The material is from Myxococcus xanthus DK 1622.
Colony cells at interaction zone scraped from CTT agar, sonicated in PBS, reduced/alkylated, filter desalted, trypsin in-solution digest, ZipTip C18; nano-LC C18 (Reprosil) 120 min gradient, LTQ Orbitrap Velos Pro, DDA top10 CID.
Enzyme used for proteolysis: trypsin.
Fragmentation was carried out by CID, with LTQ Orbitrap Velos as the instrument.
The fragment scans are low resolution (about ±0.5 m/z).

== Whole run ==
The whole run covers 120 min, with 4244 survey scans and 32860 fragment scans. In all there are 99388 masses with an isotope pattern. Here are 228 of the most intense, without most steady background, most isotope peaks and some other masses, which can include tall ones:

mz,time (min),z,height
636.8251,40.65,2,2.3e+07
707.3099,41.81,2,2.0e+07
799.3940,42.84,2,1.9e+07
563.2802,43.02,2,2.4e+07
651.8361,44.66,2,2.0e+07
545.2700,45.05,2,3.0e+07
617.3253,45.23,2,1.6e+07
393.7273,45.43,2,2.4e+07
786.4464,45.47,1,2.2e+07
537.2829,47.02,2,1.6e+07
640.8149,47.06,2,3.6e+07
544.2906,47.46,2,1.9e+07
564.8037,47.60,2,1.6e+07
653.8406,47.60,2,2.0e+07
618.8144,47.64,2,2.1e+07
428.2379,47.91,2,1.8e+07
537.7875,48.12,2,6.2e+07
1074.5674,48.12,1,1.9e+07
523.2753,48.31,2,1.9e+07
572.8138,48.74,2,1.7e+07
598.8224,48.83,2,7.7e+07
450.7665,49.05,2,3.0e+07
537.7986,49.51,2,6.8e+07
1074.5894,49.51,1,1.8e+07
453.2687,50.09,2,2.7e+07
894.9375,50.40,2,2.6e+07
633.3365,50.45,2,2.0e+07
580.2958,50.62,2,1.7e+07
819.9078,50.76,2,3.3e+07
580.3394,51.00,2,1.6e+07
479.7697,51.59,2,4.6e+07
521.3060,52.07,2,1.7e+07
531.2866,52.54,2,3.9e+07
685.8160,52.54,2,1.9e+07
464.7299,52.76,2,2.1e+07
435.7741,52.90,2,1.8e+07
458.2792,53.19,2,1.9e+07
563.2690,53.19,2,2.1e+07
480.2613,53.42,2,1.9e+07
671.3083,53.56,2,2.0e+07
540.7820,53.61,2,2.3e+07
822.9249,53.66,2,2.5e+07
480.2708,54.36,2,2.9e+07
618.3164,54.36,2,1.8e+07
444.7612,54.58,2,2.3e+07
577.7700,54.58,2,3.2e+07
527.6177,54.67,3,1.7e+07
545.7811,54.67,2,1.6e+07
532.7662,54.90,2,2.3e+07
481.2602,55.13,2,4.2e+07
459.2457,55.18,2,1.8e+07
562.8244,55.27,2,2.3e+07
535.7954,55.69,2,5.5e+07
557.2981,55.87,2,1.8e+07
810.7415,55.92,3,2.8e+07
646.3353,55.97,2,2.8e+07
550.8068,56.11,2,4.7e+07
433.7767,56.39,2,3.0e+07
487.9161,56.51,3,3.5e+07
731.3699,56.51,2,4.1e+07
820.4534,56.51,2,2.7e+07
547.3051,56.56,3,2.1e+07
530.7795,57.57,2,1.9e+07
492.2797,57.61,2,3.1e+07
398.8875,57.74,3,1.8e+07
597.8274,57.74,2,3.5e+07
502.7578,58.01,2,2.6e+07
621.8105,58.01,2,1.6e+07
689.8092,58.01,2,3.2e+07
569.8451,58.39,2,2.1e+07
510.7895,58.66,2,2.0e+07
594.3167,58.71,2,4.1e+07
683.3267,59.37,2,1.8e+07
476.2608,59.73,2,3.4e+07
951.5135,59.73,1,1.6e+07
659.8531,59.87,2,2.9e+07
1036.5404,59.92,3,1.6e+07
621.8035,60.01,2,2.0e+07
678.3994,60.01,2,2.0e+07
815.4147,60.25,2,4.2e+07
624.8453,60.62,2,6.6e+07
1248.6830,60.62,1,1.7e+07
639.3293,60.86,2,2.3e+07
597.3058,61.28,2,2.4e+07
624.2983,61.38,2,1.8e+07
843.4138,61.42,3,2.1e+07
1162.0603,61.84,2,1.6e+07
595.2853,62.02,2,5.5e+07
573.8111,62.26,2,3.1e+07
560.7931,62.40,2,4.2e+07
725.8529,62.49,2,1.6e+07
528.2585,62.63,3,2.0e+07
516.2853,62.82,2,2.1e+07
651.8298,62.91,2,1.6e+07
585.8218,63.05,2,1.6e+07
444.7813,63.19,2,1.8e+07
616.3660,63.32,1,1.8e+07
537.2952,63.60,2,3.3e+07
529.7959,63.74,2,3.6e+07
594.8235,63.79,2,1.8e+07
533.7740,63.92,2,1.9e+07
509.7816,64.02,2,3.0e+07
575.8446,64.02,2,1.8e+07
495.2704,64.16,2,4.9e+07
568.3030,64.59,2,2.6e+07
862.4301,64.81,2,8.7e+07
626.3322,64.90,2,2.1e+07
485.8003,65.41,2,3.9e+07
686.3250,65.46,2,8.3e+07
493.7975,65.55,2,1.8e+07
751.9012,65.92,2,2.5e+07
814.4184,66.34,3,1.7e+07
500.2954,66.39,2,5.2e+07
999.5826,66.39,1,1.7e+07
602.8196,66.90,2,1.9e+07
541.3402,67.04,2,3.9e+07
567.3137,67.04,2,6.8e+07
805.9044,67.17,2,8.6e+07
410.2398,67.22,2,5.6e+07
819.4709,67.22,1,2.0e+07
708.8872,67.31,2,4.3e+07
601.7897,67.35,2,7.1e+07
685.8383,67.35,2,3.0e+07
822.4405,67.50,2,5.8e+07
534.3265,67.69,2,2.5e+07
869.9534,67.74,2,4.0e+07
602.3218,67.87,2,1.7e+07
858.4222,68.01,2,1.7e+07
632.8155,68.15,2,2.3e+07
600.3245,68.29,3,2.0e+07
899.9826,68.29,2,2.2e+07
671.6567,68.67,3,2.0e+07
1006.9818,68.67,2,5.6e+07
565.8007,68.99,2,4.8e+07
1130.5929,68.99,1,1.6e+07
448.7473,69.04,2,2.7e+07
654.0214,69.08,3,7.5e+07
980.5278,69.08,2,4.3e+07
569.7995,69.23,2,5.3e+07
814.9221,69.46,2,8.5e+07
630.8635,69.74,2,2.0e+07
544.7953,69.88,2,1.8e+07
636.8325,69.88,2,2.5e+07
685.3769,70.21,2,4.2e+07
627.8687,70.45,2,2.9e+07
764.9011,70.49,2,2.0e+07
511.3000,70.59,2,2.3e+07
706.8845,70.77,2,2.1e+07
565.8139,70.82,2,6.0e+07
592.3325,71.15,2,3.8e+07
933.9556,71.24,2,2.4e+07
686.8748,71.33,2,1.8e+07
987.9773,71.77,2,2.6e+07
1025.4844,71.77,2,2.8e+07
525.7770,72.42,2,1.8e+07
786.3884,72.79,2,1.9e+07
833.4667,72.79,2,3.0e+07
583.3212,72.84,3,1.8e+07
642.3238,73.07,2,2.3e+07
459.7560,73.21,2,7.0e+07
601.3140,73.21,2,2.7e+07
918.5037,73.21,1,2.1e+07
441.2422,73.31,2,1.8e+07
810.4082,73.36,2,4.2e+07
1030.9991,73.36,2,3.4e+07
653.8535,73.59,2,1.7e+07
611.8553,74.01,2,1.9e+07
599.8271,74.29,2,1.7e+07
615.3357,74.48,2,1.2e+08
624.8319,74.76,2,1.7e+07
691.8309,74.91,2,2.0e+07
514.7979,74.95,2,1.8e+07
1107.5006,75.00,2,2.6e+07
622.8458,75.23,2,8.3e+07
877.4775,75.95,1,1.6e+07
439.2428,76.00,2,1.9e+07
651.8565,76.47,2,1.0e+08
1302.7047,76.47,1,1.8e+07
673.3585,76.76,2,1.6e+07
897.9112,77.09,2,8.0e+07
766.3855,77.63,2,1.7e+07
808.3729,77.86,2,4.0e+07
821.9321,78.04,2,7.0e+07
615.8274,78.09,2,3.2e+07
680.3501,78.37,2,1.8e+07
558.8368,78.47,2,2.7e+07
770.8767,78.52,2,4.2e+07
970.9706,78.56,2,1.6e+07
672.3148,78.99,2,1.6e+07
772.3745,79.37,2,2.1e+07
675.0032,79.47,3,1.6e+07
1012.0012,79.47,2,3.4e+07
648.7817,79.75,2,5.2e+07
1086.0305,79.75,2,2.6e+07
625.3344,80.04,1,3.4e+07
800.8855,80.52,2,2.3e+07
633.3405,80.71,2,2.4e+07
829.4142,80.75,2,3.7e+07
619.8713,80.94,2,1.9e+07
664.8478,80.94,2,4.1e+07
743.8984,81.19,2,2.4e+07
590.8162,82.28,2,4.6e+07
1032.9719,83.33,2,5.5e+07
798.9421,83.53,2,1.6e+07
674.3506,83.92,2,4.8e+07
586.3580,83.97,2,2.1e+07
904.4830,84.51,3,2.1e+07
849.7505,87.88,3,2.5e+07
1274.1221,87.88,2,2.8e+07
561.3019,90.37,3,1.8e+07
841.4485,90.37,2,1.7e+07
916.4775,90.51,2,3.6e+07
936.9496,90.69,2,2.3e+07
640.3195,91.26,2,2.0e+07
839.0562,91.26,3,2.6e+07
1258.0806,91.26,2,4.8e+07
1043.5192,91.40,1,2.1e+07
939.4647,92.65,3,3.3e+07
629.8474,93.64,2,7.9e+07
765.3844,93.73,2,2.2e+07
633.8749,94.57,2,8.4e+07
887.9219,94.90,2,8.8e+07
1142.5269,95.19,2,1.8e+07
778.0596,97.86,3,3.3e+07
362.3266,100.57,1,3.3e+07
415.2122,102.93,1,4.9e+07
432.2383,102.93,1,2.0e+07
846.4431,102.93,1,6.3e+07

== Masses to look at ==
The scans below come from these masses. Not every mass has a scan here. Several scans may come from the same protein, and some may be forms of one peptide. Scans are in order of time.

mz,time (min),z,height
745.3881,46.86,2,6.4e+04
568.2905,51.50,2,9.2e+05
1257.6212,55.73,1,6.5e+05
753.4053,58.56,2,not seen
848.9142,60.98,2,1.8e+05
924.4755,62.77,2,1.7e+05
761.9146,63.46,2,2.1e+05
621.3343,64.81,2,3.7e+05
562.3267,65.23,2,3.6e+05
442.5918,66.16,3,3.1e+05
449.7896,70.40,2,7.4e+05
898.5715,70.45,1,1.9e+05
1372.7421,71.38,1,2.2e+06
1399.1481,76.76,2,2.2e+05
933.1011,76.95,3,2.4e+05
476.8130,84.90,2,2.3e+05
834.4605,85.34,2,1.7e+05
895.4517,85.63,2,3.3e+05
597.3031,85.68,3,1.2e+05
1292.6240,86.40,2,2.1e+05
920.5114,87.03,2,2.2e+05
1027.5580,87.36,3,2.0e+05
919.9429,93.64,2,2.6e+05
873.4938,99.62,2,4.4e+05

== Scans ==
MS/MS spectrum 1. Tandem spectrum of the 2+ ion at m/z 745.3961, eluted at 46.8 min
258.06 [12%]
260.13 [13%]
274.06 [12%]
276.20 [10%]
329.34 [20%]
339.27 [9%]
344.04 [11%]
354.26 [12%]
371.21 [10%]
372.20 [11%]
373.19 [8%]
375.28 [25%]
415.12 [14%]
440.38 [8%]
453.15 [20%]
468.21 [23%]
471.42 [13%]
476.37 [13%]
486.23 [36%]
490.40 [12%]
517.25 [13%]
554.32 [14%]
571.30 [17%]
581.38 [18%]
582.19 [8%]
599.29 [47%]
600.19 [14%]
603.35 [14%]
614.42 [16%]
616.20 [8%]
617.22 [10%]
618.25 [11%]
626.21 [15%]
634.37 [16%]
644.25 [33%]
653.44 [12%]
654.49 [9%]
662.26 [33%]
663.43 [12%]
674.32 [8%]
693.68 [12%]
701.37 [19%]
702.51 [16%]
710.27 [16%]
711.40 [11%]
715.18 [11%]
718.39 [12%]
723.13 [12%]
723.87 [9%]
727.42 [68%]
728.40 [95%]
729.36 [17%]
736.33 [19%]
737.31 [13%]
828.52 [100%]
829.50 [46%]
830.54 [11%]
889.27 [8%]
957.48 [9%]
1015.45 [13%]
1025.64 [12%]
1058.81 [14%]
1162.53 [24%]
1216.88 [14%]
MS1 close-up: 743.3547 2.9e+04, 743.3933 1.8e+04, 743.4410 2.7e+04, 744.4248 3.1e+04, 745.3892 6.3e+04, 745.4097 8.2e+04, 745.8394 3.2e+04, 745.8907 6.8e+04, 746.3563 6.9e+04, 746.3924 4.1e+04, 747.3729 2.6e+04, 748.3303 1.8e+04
Top candidate: LC[+57.0215]GTTEPPPPPPVK [90%]
From: Serine protease (MXAN_0587, Q1DER8)
Peak annotations:
274.06	b2+
440.38	y4+
634.37	y6+
644.25	b6-H2O+
662.26	b6+
663.43	b6+ 13C
736.33	precursor-H2O++
828.52	y8+
829.50	y8+ 13C
957.48	y9+

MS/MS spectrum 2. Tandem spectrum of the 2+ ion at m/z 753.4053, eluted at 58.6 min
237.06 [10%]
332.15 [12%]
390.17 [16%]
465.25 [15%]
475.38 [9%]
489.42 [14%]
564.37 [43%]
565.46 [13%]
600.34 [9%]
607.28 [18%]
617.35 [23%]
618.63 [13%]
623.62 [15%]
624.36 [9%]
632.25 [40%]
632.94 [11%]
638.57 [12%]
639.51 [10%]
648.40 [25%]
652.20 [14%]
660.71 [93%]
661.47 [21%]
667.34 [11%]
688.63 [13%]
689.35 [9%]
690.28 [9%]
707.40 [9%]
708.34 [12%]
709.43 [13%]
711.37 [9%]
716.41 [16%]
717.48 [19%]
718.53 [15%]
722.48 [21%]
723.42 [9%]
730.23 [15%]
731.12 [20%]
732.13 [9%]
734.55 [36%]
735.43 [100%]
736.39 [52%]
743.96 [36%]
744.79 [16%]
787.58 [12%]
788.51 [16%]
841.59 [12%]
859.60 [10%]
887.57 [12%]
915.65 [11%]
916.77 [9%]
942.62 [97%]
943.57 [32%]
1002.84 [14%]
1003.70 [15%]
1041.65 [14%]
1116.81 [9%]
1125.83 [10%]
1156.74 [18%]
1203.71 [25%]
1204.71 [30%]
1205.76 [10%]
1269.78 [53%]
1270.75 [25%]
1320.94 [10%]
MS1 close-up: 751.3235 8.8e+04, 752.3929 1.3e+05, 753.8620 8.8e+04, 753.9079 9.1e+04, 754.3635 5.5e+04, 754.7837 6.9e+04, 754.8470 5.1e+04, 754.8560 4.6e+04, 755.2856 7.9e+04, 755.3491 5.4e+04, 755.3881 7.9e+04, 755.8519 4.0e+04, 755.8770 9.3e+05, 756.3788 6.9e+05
Top candidate: HVLDVPDANVTVAR [85%]
From: Phosphoribosylaminoimidazole-succinocarboxamide synthase (purC, Q1DAL4)
Peak annotations:
465.25	b4+
564.37	b5+
565.46	b5+ 13C
661.47	b6+
743.96	precursor-H2O++
942.62	y9+
943.57	y9+ 13C
1041.65	y10+
1156.74	y11+
1269.78	y12+
1270.75	y12+ 13C

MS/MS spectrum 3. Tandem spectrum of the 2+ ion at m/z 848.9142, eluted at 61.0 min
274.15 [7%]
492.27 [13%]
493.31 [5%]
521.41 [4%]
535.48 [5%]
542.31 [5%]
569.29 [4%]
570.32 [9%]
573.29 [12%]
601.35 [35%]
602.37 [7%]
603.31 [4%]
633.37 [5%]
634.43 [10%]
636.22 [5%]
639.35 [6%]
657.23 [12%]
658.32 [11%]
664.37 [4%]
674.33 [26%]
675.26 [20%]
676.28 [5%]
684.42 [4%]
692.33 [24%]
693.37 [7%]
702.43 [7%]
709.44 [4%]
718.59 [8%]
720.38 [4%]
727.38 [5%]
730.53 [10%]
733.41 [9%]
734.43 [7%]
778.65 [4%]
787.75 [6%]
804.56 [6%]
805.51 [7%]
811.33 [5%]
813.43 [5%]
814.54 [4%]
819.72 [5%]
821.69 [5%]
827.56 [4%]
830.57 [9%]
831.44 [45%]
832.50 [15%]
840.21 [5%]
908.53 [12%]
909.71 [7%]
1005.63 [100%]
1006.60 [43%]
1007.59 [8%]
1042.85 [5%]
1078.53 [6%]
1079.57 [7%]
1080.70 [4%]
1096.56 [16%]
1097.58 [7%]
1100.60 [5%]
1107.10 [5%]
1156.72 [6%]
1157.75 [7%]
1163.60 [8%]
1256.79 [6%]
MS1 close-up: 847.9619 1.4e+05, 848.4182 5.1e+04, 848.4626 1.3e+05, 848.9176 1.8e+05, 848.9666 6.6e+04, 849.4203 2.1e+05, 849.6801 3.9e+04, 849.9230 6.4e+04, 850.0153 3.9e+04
Top candidate: NFSGQGTPPPIPDDVR [99%]
From: Phosphoribosylaminoimidazole-succinocarboxamide synthase (purC, Q1DAL4)
Peak annotations:
274.15	y2+
573.29	b6-H2O+
601.35	y5+
602.37	y5+ 13C
664.37	a7+
674.33	b7-H2O+
692.33	b7+
693.37	b7+ 13C
811.33	y7+
908.53	y8+
909.71	y8+ 13C
1005.63	y9+
1006.60	y9+ 13C
1078.53	b11-H2O+
1079.57	b11-NH3+
1080.70	b11-NH3+ 13C
1096.56	b11+
1097.58	b11+ 13C
1163.60	y11+

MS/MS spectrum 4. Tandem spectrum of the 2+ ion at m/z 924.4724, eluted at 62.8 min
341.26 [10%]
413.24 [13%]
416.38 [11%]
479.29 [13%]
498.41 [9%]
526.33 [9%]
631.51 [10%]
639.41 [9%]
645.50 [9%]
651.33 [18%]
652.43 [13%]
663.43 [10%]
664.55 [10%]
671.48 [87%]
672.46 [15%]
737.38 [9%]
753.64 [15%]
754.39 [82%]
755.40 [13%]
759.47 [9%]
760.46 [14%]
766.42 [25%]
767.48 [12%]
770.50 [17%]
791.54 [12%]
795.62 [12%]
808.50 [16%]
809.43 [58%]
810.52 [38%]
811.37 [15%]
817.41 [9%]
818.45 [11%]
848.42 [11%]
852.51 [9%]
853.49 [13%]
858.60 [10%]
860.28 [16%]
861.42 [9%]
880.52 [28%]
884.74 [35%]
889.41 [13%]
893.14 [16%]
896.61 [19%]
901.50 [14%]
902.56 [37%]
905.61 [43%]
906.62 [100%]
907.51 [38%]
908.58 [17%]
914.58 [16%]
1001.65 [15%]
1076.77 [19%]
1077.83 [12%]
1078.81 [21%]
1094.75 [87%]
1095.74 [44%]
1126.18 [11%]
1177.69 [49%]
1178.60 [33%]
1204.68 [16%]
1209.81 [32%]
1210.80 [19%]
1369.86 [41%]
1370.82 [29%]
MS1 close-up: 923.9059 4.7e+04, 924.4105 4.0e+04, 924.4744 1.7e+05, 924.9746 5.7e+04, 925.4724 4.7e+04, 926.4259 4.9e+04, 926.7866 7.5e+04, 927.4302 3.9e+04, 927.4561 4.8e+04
Top candidate: VEIHC[+57.0215]DPLNVPSAAVAR [99%]
From: Acetyltransferase, GNAT family (MXAN_1633, Q1DBT8)
Peak annotations:
416.38	y4+
479.29	b4+
639.41	b5+
671.48	y7+
672.46	y7+ 13C
754.39	b6+
755.40	b6+ 13C
770.50	y8+
884.74	y9+
1076.77	y11-H2O+
1077.83	y11-H2O+ 13C
1094.75	y11+
1095.74	y11+ 13C
1177.69	b10+
1178.60	b10+ 13C
1209.81	y12+
1210.80	y12+ 13C
1369.86	y13+
1370.82	y13+ 13C

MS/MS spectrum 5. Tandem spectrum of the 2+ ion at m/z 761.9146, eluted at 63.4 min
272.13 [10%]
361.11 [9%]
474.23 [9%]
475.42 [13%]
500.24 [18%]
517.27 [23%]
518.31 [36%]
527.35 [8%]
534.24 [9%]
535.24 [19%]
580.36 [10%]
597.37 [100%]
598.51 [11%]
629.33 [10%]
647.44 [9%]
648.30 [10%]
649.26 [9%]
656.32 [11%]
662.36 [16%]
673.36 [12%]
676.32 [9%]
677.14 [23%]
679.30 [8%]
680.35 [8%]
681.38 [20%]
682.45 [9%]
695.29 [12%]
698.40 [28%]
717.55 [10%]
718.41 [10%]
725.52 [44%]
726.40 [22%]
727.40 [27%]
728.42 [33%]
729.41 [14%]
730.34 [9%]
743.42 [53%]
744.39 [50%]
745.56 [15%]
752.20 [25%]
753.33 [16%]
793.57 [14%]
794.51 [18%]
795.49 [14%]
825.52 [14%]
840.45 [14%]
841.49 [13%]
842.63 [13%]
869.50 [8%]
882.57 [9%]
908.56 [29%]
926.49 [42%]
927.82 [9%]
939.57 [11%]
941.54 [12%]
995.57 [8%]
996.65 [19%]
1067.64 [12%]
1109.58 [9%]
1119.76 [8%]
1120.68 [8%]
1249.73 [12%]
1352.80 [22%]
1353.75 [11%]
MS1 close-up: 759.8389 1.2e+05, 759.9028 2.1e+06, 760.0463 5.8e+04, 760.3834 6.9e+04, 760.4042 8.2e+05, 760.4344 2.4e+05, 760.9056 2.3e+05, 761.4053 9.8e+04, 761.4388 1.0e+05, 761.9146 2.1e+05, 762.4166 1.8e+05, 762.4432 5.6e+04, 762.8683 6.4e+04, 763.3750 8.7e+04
Top candidate: IDVQAGGLATPPEVR [99%]
From: DUF2381 family protein (MXAN_2400, Q1D9Q3)
Peak annotations:
500.24	y4+
527.35	b5+
580.36	y5-NH3+
597.37	y5+
681.38	y6-NH3+
682.45	y6-NH3+ 13C
698.40	y6+
825.52	b9+
882.57	y8+
908.56	b10-H2O+
926.49	b10+
939.57	y9+
995.57	a11+
996.65	y10+
1067.64	y11+
1249.73	b13+

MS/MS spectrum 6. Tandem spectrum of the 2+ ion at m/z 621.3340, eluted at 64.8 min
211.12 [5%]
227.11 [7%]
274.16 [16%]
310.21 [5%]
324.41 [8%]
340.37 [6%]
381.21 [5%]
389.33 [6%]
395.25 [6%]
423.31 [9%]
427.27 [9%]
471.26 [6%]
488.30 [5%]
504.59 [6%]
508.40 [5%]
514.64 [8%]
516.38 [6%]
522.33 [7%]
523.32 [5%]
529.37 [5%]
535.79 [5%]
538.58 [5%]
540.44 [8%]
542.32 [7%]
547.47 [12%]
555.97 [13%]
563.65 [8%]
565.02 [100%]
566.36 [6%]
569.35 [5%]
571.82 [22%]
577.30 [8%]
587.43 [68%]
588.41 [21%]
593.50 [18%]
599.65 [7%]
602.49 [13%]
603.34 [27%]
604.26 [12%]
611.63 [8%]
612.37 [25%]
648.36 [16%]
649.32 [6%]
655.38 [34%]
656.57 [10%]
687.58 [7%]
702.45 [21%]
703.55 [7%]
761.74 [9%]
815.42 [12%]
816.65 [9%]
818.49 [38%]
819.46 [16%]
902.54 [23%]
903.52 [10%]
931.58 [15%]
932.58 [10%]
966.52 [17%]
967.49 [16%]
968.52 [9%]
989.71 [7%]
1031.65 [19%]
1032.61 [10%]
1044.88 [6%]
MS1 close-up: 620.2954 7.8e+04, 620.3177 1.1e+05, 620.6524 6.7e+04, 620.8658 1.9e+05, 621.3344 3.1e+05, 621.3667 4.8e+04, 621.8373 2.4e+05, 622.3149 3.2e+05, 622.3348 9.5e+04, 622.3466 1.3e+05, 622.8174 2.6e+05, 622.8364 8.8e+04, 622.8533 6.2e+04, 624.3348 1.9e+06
Top candidate: LPESLDPETLK [99%]
From: Uncharacterized protein (MXAN_0584, Q1DES1)
Peak annotations:
211.12	b2+
340.37	b3+
427.27	b4+
516.38	y9++
522.33	b5-H2O+
540.44	b5+
555.97	y10-H2O++
565.02	y10++
569.35	y5-H2O+
587.43	y5+
588.41	y5+ 13C
612.37	precursor-H2O++
655.38	b6+
656.57	b6+ 13C
702.45	y6+
703.55	y6+ 13C
815.42	y7+
902.54	y8+
903.52	y8+ 13C
1031.65	y9+
1032.61	y9+ 13C

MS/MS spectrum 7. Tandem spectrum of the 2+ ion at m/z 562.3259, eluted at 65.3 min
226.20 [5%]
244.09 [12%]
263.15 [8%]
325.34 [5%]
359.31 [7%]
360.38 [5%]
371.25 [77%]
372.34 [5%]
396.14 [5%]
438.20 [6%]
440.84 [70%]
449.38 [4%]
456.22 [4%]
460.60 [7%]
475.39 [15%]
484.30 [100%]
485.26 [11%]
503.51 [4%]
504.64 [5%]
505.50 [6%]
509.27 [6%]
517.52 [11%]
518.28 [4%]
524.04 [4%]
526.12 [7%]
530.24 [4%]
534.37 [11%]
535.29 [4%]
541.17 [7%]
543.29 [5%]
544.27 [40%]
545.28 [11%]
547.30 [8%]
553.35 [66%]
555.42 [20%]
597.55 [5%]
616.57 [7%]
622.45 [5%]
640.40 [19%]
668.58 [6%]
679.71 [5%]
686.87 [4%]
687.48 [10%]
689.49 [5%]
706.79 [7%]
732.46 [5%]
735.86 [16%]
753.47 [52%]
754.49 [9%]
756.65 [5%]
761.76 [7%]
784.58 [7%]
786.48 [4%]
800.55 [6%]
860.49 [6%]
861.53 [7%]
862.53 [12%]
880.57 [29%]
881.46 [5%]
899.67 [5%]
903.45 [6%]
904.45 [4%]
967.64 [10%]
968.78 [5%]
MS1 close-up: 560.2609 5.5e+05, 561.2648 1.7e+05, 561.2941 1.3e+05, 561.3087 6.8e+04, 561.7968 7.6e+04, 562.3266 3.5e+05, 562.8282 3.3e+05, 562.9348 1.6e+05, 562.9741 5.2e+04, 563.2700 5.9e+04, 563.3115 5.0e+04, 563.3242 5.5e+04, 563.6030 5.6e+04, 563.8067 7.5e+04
Top candidate: GVSPDLAIPVR [99%]
From: Sodium ABC transporter, permease protein (MXAN_6826, Q1CXD0)
Peak annotations:
226.20	b3-H2O+
244.09	b3+
371.25	y3+
372.34	y3+ 13C
438.20	b5-H2O+
440.84	y8++
456.22	b5+
475.39	y9-H2O++
484.30	y4+
485.26	y4+ 13C
553.35	precursor-H2O++
555.42	y5+
622.45	b7-H2O+
640.40	b7+
668.58	y6+
753.47	b8+
754.49	b8+ 13C
862.53	y8-H2O+
880.57	y8+
881.46	y8+ 13C
967.64	y9+
968.78	y9+ 13C

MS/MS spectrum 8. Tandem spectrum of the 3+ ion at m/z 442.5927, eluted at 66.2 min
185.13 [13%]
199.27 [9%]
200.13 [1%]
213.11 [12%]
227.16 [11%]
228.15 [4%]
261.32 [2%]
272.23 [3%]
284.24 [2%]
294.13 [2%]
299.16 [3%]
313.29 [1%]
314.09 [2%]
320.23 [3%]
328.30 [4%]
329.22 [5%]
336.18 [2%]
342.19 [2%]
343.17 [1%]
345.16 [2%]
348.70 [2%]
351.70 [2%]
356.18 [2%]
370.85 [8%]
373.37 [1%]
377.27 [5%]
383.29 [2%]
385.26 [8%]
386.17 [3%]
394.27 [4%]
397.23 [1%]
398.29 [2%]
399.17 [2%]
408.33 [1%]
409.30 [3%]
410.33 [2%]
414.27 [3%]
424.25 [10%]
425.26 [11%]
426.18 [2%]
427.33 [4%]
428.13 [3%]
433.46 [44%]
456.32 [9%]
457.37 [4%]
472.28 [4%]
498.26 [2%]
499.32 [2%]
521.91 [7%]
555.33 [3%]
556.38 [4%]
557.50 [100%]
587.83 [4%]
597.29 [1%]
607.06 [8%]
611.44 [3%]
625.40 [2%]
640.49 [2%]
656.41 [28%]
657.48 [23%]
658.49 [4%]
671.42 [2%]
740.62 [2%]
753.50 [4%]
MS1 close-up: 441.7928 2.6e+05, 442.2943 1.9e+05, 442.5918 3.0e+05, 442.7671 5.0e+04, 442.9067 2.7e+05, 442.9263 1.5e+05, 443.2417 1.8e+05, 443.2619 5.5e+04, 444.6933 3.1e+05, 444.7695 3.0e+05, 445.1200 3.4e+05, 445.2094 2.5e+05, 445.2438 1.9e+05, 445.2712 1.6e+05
Top candidate: VLASERIPRER [85%]
From: Membrane protein (MXAN_2275, Q1DA27)
Peak annotations:
185.13	a2+
213.11	b2+
385.26	b7++
433.46	b8++
521.91	y8++
557.50	y9++ or y4+
656.41	b6+

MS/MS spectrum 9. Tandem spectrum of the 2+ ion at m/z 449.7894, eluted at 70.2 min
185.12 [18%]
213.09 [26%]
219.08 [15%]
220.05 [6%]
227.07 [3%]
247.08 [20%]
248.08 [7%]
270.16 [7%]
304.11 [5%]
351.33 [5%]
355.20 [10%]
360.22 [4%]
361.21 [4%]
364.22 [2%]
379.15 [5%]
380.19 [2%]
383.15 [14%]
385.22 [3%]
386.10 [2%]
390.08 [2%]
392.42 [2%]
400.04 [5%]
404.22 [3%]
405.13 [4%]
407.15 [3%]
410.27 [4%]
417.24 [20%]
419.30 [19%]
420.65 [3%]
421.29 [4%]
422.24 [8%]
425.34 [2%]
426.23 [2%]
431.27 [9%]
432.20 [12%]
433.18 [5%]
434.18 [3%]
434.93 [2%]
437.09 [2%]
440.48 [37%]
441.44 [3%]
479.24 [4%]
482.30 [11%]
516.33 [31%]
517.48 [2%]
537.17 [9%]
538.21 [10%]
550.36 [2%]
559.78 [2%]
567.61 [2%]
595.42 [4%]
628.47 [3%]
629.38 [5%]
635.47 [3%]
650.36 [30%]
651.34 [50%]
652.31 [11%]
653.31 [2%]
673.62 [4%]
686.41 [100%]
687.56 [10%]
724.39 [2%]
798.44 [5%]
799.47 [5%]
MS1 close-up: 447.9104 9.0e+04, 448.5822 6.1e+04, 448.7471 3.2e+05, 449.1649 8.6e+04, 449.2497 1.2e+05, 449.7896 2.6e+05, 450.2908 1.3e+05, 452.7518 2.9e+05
Top candidate: VLGLVLER [99%]
From: Uncharacterized protein (MXAN_3953, Q1D5E0)
Peak annotations:
185.12	a2+
213.09	b2+
270.16	b3+
304.11	y2+
383.15	b4+
417.24	y3+
440.48	precursor-H2O++
482.30	b5+
516.33	y4+
517.48	y4+ 13C
595.42	b6+
629.38	y5+
686.41	y6+
687.56	y6+ 13C
724.39	b7+

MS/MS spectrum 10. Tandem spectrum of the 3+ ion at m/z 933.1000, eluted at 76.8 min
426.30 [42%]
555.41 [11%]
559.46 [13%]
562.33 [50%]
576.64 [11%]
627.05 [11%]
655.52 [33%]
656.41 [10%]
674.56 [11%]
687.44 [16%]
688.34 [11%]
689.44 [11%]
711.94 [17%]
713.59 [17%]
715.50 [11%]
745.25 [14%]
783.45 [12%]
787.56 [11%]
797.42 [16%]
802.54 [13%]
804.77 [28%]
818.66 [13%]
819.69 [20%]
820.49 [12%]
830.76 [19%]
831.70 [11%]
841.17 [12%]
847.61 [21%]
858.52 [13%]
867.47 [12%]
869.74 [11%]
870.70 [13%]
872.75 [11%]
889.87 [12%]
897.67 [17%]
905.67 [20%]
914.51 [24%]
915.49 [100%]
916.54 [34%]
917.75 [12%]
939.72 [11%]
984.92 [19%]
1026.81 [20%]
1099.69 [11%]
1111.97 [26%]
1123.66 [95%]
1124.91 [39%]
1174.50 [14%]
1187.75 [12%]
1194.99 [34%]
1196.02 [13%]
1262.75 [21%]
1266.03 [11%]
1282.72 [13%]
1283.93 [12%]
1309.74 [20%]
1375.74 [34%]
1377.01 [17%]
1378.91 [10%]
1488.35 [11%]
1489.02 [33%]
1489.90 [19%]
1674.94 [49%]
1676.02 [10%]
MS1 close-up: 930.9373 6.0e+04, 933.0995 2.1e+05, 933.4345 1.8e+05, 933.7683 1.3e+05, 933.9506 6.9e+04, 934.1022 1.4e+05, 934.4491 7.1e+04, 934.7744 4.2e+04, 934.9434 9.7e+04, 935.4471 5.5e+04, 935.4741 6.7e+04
Top candidate: NFNSLGDVDENGIIGEPSPESAEPGPR [90%]
From: Uncharacterized protein (MXAN_3953, Q1D5E0)
Peak annotations:
426.30	y4+
555.41	y5+
559.46	b5-NH3+
562.33	y11++
576.64	b5+
627.05	y12++
655.52	y13++
711.94	y14++
713.59	y7+
745.25	b14++
847.61	b8+
939.72	y9+
1026.81	y10+
1111.97	y22++
1123.66	y11+
1187.75	b11-H2O+
1262.75	b12+
1309.74	y13+
1375.74	b13+
1489.02	b14+
1489.90	b14+ 13C
1674.94	b16+
1676.02	b16+ 13C

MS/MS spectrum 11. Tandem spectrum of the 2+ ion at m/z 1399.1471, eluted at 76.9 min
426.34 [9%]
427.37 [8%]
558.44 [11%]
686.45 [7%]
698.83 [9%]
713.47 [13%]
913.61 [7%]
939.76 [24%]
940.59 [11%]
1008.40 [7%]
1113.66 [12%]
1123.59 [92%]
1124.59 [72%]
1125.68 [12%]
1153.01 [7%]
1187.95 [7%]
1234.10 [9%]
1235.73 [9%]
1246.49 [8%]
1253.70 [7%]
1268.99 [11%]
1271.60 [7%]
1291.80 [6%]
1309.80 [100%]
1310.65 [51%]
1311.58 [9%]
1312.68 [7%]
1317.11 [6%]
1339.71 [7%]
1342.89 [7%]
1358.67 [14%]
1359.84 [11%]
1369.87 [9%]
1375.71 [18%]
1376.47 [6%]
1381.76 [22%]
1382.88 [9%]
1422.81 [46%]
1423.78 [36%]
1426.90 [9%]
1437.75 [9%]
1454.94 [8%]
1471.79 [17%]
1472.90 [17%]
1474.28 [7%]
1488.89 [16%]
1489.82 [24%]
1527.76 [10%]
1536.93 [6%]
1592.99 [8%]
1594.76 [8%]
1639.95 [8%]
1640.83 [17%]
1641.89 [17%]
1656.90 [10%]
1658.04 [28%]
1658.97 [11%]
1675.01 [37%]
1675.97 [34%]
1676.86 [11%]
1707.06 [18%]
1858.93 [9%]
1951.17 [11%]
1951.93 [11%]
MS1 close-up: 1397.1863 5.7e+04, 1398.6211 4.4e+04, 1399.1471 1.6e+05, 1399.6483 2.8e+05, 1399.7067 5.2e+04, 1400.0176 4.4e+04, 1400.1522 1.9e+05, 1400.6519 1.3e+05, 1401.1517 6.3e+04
Same neutral mass as scan 10, in a different charge state and at about the same time. Shared peaks include scan 10's b13+, b14+, b16+, y4+, y7+, y9+, y11+ and y13+.
Top candidate: NFNSLGDVDENGIIGEPSPESAEPGPR [90%]
From: Uncharacterized protein (MXAN_3953, Q1D5E0)
Peak annotations:
426.34	y4+
558.44	b5-H2O+
713.47	y7+
939.76	y9+
940.59	y9+ 13C
1123.59	y11+
1124.59	y11+ 13C
1235.73	y12-NH3+
1268.99	y25++
1291.80	y13-H2O+
1309.80	y13+
1310.65	y13+ 13C
1358.67	b13-NH3+
1359.84	b13-NH3+ 13C
1375.71	b13+
1422.81	y14+
1423.78	y14+ 13C
1471.79	b14-NH3+
1472.90	b14-NH3+ 13C
1488.89	b14+
1527.76	b15-H2O+
1592.99	y16+
1656.90	b16-H2O+
1658.04	b16-NH3+
1658.97	b16-NH3+ 13C
1675.01	b16+
1675.97	b16+ 13C
1707.06	y17+
1858.93	b18+
1951.17	y19+

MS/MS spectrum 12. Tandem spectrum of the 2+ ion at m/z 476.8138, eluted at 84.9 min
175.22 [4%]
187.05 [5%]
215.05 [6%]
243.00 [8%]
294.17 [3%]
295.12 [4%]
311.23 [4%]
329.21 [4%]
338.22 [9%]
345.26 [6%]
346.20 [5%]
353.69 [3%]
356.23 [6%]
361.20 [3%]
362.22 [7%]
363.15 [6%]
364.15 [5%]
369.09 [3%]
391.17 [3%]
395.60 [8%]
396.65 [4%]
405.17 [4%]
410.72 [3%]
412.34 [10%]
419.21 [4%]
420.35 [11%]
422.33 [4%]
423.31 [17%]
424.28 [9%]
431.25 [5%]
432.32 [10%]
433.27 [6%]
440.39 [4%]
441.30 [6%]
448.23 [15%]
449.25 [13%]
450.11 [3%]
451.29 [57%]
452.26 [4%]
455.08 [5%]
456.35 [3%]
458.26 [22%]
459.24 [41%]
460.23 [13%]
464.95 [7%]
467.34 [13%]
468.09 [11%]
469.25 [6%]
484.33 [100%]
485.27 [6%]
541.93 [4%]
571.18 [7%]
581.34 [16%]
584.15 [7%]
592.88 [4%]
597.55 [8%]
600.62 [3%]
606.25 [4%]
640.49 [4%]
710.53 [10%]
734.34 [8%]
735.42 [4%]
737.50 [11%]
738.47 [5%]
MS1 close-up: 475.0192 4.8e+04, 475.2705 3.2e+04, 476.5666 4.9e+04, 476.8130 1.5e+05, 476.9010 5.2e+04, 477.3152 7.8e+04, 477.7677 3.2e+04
Top candidate: ELLLPVLR [95%]
From: DUF1444 domain-containing protein (MXAN_7048, Q1CWR2)
Peak annotations:
175.22	y1+
338.22	b3-H2O+
356.23	b3+
412.34	y7++
451.29	b4-H2O+
452.26	b4-H2O+ 13C
467.34	y4-NH3+
484.33	y4+
485.27	y4+ 13C
597.55	y5+
710.53	y6+

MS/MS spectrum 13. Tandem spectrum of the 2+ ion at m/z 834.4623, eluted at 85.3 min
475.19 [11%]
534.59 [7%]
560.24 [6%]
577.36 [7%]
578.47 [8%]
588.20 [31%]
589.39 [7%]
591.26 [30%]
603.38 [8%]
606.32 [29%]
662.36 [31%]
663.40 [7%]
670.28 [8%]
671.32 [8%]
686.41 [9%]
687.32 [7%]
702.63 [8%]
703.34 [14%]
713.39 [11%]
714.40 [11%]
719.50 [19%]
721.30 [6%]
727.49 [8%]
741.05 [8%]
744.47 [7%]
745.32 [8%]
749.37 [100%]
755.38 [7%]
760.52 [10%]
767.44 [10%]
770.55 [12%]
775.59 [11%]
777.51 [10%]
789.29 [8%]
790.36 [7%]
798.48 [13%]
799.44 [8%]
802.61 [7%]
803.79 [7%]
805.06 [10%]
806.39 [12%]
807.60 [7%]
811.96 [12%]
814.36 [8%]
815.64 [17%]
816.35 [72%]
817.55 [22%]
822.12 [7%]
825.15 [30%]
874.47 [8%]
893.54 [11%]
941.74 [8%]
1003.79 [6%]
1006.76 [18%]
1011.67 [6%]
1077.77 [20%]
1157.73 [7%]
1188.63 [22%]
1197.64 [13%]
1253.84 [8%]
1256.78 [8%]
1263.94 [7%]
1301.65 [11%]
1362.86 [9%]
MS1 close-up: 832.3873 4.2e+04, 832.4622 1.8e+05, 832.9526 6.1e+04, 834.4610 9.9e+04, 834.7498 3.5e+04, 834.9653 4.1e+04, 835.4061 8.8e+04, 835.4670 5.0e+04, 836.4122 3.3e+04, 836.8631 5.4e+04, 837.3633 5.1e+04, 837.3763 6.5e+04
Top candidate: AVPVLGQEVLAGEVMR [99%]
From: Sodium ABC transporter, permease protein (MXAN_6826, Q1CXD0)
Peak annotations:
591.26	y5+
662.36	y6+
663.40	y6+ 13C
749.37	y14++
775.59	y7+
777.51	b8-NH3+
825.15	precursor-H2O++
874.47	y8+
893.54	b9+
1006.76	b10+
1077.77	b11+
1188.63	y11+
1263.94	b13+
1301.65	y12+
1362.86	b14+

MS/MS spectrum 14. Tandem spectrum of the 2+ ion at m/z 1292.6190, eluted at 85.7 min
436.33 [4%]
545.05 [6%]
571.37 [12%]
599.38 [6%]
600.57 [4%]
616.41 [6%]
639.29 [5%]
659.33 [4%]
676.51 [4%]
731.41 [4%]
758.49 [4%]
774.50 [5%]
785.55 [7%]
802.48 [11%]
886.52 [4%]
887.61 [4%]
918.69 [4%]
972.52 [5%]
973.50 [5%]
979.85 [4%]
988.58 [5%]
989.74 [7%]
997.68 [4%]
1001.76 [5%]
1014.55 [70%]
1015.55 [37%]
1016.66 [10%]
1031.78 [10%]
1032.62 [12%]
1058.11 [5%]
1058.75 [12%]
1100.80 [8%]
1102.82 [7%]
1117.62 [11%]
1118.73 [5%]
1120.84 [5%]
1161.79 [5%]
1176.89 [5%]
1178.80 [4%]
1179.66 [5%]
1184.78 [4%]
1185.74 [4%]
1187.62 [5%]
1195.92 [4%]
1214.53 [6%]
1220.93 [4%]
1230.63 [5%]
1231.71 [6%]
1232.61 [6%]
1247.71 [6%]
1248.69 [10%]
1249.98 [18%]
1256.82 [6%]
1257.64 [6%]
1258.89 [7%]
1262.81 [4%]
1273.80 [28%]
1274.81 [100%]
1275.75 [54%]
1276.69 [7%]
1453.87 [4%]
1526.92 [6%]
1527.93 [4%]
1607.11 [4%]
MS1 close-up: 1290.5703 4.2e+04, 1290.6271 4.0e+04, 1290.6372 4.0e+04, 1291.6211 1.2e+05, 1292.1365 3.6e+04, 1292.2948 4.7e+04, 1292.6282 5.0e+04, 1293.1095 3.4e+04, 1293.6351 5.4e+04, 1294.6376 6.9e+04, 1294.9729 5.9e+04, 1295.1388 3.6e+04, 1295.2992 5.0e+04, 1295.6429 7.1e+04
Top candidate: LPDEGVELYDEEHGPLWTVETR [75%] / SFFSEKDRYSSFANEIGFAPER [5%]
The evidence is split between these peptides.
From: DUF1444 domain-containing protein (MXAN_7048, Q1CWR2), if the peptide is right
Peak annotations for the first candidate:
774.50	y6-NH3+
886.52	y7-H2O+
988.58	a9+
1058.75	y9+
1187.62	y20++
1453.87	y12+

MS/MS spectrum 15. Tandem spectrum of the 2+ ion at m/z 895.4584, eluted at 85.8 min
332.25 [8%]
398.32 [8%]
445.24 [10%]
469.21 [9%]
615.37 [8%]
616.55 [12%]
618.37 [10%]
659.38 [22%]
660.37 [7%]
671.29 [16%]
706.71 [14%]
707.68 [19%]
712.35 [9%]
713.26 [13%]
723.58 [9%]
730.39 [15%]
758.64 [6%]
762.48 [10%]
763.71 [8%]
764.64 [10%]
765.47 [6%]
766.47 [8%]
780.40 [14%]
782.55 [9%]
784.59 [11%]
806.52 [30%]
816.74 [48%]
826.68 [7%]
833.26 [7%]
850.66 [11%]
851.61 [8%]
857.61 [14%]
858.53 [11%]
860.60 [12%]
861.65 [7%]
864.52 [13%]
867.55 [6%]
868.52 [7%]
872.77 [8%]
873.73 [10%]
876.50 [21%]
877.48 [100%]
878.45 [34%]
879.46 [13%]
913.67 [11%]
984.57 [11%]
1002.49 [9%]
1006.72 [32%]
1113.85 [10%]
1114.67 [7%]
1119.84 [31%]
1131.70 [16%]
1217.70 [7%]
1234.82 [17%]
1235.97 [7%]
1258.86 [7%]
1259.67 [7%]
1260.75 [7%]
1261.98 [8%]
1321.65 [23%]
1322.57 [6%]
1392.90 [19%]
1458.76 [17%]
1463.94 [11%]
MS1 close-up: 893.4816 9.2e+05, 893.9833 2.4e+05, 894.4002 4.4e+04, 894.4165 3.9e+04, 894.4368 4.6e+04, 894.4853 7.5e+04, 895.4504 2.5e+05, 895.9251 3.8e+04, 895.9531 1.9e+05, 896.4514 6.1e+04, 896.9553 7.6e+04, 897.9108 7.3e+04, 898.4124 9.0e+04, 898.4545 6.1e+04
Top candidate: ASPAAASDLEAFDVLGQK [99%]
From: Acetyltransferase, GNAT family (MXAN_1633, Q1DBT8)
Peak annotations:
332.25	y3+
398.32	b5+
445.24	y4+
469.21	b6+
659.38	y6+
660.37	y6+ 13C
671.29	b8+
766.47	b9-H2O+
784.59	b9+
806.52	y7+
816.74	y16++
877.48	y8+
878.45	y8+ 13C
913.67	b10+
984.57	b11+
1006.72	y9+
1119.84	y10+
1131.70	b12+
1217.70	y11-NH3+
1234.82	y11+
1235.97	y11+ 13C
1321.65	y12+
1322.57	y12+ 13C
1392.90	y13+
1458.76	b15+
1463.94	y14+

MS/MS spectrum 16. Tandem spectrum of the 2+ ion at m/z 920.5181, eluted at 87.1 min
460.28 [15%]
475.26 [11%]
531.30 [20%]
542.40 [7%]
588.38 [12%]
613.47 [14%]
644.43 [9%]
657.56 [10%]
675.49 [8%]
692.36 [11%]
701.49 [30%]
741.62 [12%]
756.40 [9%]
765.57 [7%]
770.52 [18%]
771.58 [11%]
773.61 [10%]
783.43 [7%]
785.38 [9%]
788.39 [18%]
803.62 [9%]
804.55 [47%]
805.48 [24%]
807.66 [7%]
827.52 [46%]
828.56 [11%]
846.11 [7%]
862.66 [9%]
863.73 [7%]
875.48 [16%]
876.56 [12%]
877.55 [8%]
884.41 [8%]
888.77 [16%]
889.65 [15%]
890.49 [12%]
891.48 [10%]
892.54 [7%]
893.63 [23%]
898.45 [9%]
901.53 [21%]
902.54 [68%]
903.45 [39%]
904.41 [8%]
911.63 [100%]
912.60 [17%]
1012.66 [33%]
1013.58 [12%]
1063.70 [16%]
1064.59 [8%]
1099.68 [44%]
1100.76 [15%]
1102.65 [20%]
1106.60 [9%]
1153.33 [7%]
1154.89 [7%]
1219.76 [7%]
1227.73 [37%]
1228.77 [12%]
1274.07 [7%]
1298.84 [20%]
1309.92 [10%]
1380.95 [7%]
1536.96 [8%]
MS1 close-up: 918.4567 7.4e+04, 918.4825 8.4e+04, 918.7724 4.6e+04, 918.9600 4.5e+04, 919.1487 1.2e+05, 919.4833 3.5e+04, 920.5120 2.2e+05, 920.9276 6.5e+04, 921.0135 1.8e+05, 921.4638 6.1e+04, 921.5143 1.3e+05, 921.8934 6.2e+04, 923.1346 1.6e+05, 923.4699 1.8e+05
Top candidate: LLSDLAQSTPLGLAGVER [99%]
From: Uncharacterized protein (MXAN_3953, Q1D5E0)
Peak annotations:
460.28	y4+
531.30	y5+
542.40	b5+
613.47	b6+
644.43	y6+
701.49	y7+
741.62	b7+
807.66	y16++
828.56	b8+
893.63	y9-H2O+
901.53	a9+
1012.66	y10+
1013.58	y10+ 13C
1099.68	y11+
1100.76	y11+ 13C
1227.73	y12+
1228.77	y12+ 13C
1298.84	y13+
1309.92	b13+
1380.95	b14+
1536.96	b16+

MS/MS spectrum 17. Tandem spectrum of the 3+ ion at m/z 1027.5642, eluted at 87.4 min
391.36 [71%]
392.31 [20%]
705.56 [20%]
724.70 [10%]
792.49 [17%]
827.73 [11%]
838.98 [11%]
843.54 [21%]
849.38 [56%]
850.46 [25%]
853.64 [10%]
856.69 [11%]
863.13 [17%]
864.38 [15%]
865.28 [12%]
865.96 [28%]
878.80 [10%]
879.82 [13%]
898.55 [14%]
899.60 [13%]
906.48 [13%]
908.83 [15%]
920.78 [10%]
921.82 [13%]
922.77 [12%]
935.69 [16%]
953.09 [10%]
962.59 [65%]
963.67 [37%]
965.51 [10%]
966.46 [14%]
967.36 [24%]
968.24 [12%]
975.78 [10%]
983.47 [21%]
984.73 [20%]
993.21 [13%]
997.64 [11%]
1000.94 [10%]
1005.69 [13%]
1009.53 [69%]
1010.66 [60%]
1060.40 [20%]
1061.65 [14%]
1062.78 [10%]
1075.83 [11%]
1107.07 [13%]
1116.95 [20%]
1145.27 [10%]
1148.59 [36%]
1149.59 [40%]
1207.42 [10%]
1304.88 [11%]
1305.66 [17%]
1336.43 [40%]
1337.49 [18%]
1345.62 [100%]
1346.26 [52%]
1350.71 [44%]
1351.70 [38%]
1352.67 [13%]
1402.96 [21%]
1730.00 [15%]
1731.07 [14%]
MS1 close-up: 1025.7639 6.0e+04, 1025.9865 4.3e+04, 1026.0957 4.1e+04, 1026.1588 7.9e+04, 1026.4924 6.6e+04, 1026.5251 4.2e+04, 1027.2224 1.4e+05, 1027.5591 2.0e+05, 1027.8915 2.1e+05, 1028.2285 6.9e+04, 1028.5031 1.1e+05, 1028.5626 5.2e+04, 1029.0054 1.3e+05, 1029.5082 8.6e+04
Top candidate: FEPAPVRPGN[+0.9840]TALPLNTGVSVIGSGSGIPFK [15%] / FEPAPVRPGNTALPLN[+0.9840]TGVSVIGSGSGIPFK [15%]
Same sequence; the site is what is uncertain.
From: Serine protease (MXAN_0587, Q1DER8), if the peptide is right
Peak annotations for the first candidate:
391.36	y3+
392.31	y3+ 13C
705.56	y7+
792.49	y8+
849.38	y9+
850.46	y9+ 13C
856.69	y18-H2O++
865.96	y18++
879.82	y27+++ or b17-H2O++
935.69	y29+++
962.59	y10+
963.67	y10+ 13C
967.36	b19++
1060.40	b21++
1116.95	b22++
1145.27	b23++
1148.59	y12+
1149.59	b11-H2O+
1304.88	y14+
1345.62	b28++
1402.96	y29++
1730.00	y18+
1731.07	y18+ 13C

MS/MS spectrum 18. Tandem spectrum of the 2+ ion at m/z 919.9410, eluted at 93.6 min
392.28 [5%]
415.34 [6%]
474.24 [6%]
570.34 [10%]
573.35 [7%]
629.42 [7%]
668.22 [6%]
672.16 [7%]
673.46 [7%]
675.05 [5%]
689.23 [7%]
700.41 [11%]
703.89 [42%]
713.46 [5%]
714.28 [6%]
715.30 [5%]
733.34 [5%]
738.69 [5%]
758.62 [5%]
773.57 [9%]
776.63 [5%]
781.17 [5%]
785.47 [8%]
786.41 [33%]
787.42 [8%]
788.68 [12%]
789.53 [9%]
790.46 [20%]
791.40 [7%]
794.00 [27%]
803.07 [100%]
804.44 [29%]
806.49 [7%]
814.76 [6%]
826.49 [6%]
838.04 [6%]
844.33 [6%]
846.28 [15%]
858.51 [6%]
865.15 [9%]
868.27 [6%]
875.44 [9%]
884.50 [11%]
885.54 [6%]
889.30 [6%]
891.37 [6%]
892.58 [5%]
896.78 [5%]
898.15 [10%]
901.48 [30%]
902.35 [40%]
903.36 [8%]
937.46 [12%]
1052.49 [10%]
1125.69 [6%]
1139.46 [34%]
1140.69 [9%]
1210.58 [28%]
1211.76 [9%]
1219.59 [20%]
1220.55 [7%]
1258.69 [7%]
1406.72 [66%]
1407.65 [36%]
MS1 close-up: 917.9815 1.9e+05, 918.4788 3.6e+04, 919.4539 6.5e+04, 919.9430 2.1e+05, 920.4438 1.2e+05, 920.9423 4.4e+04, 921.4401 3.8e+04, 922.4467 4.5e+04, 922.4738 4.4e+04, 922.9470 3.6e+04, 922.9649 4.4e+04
Top candidate: FSPTPVASDFGYGLHLM [99%]
From: Uncharacterized protein (MXAN_3953, Q1D5E0)
Peak annotations:
415.34	b4-H2O+
570.34	y5+
629.42	b6+
700.41	b7+
703.89	y13++
733.34	y6+
787.42	b8+
790.46	y7+
791.40	y7+ 13C
794.00	y15-H2O++
803.07	y15++
884.50	b9-H2O+
885.54	b9-H2O+ 13C
902.35	b9+
903.36	b9+ 13C
937.46	y8+
1052.49	y9+
1139.46	y10+
1210.58	y11+
1211.76	y11+ 13C
1406.72	y13+
1407.65	y13+ 13C

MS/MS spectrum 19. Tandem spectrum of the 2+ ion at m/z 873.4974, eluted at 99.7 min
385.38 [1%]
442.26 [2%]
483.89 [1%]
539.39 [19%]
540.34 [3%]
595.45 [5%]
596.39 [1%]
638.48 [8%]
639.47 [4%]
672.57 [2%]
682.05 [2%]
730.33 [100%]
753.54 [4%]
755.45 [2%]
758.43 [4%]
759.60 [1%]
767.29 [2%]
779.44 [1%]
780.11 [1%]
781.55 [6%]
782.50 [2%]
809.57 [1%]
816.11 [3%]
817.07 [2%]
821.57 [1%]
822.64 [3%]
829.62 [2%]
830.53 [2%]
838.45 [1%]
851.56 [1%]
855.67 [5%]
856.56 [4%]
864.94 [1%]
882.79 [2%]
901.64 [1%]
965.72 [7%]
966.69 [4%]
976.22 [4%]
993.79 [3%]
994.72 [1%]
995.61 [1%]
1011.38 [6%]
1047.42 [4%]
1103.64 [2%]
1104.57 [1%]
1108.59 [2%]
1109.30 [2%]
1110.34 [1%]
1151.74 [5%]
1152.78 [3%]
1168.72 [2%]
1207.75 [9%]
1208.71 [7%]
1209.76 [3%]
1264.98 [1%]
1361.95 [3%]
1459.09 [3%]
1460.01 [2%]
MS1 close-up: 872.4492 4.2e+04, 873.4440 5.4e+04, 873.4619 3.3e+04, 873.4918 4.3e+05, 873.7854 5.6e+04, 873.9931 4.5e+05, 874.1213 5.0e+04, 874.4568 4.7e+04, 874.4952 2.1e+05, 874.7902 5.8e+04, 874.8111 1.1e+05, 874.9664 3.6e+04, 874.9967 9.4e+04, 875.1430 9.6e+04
Top candidate: MGVPPLWVLDVPGLRP [99%]
From: Pentapeptide repeat protein (MXAN_5913, Q1CZX3)
Peak annotations:
539.39	y5+
540.34	y5+ 13C
595.45	b6+
596.39	b6+ 13C
638.48	y6+
639.47	y6+ 13C
730.33	y13++
781.55	b7+
782.50	b7+ 13C
816.11	b15++
993.79	b9+
994.72	b9+ 13C
1108.59	b10+
1151.74	y10+
1152.78	y10+ 13C
1207.75	b11+
1208.71	b11+ 13C
1459.09	y13+
1460.01	y13+ 13C

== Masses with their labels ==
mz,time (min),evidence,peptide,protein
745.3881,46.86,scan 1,LC[+57.0215]GTTEPPPPPPVK,Serine protease (Q1DER8)
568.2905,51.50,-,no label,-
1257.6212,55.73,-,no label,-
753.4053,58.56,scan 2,HVLDVPDANVTVAR,purC
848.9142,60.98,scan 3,NFSGQGTPPPIPDDVR,purC
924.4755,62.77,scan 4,VEIHC[+57.0215]DPLNVPSAAVAR,"Acetyltransferase, GNAT family (Q1DBT8)"
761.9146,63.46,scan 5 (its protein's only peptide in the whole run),IDVQAGGLATPPEVR,DUF2381 family protein (Q1D9Q3) (rests on one peptide)
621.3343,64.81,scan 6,LPESLDPETLK,Uncharacterized protein (Q1DES1)
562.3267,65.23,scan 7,GVSPDLAIPVR,"Sodium ABC transporter, permease protein (Q1CXD0)"
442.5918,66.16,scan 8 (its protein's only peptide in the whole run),VLASERIPRER,Membrane protein (Q1DA27) (rests on one peptide)
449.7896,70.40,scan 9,VLGLVLER,Uncharacterized protein (Q1D5E0)
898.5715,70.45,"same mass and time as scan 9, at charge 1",VLGLVLER,Uncharacterized protein (Q1D5E0)
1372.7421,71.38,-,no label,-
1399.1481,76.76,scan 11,NFNSLGDVDENGIIGEPSPESAEPGPR,Uncharacterized protein (Q1D5E0)
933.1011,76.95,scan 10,NFNSLGDVDENGIIGEPSPESAEPGPR,Uncharacterized protein (Q1D5E0)
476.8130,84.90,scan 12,ELLLPVLR,DUF1444 domain-containing protein (Q1CWR2)
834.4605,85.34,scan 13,AVPVLGQEVLAGEVMR,"Sodium ABC transporter, permease protein (Q1CXD0)"
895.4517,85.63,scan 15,ASPAAASDLEAFDVLGQK,"Acetyltransferase, GNAT family (Q1DBT8)"
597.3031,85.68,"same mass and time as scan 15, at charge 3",ASPAAASDLEAFDVLGQK,"Acetyltransferase, GNAT family (Q1DBT8)"
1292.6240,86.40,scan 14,LPDEGVELYDEEHGPLWTVETR (uncertain),"DUF1444 domain-containing protein (Q1CWR2), if the peptide is right"
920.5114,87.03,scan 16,LLSDLAQSTPLGLAGVER,Uncharacterized protein (Q1D5E0)
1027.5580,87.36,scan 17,FEPAPVRPGN[+0.9840]TALPLNTGVSVIGSGSGIPFK (only a guess),"Serine protease (Q1DER8), if the peptide is right"
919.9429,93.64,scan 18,FSPTPVASDFGYGLHLM,Uncharacterized protein (Q1D5E0)
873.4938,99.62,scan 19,MGVPPLWVLDVPGLRP,Pentapeptide repeat protein (Q1CZX3)

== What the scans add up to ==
- Scans 2 and 3: 2 peptides of Phosphoribosylaminoimidazole-succinocarboxamide synthase (purC, Q1DAL4). These scans cover residues 83-96 and 263-278 of its 319 residues.
- Scans 4 and 15: 2 peptides of Acetyltransferase, GNAT family (MXAN_1633, Q1DBT8). These scans cover residues 138-154 and 190-207 of its 209 residues.
- Scans 7 and 13: 2 peptides of Sodium ABC transporter, permease protein (MXAN_6826, Q1CXD0). These scans cover residues 154-164 and 334-349 of its 390 residues.
- Scans 9, 10, 11, 16 and 18: 4 peptides of Uncharacterized protein (MXAN_3953, Q1D5E0). These scans cover residues 139-165, 395-402, 575-591 and 816-833 of its 857 residues.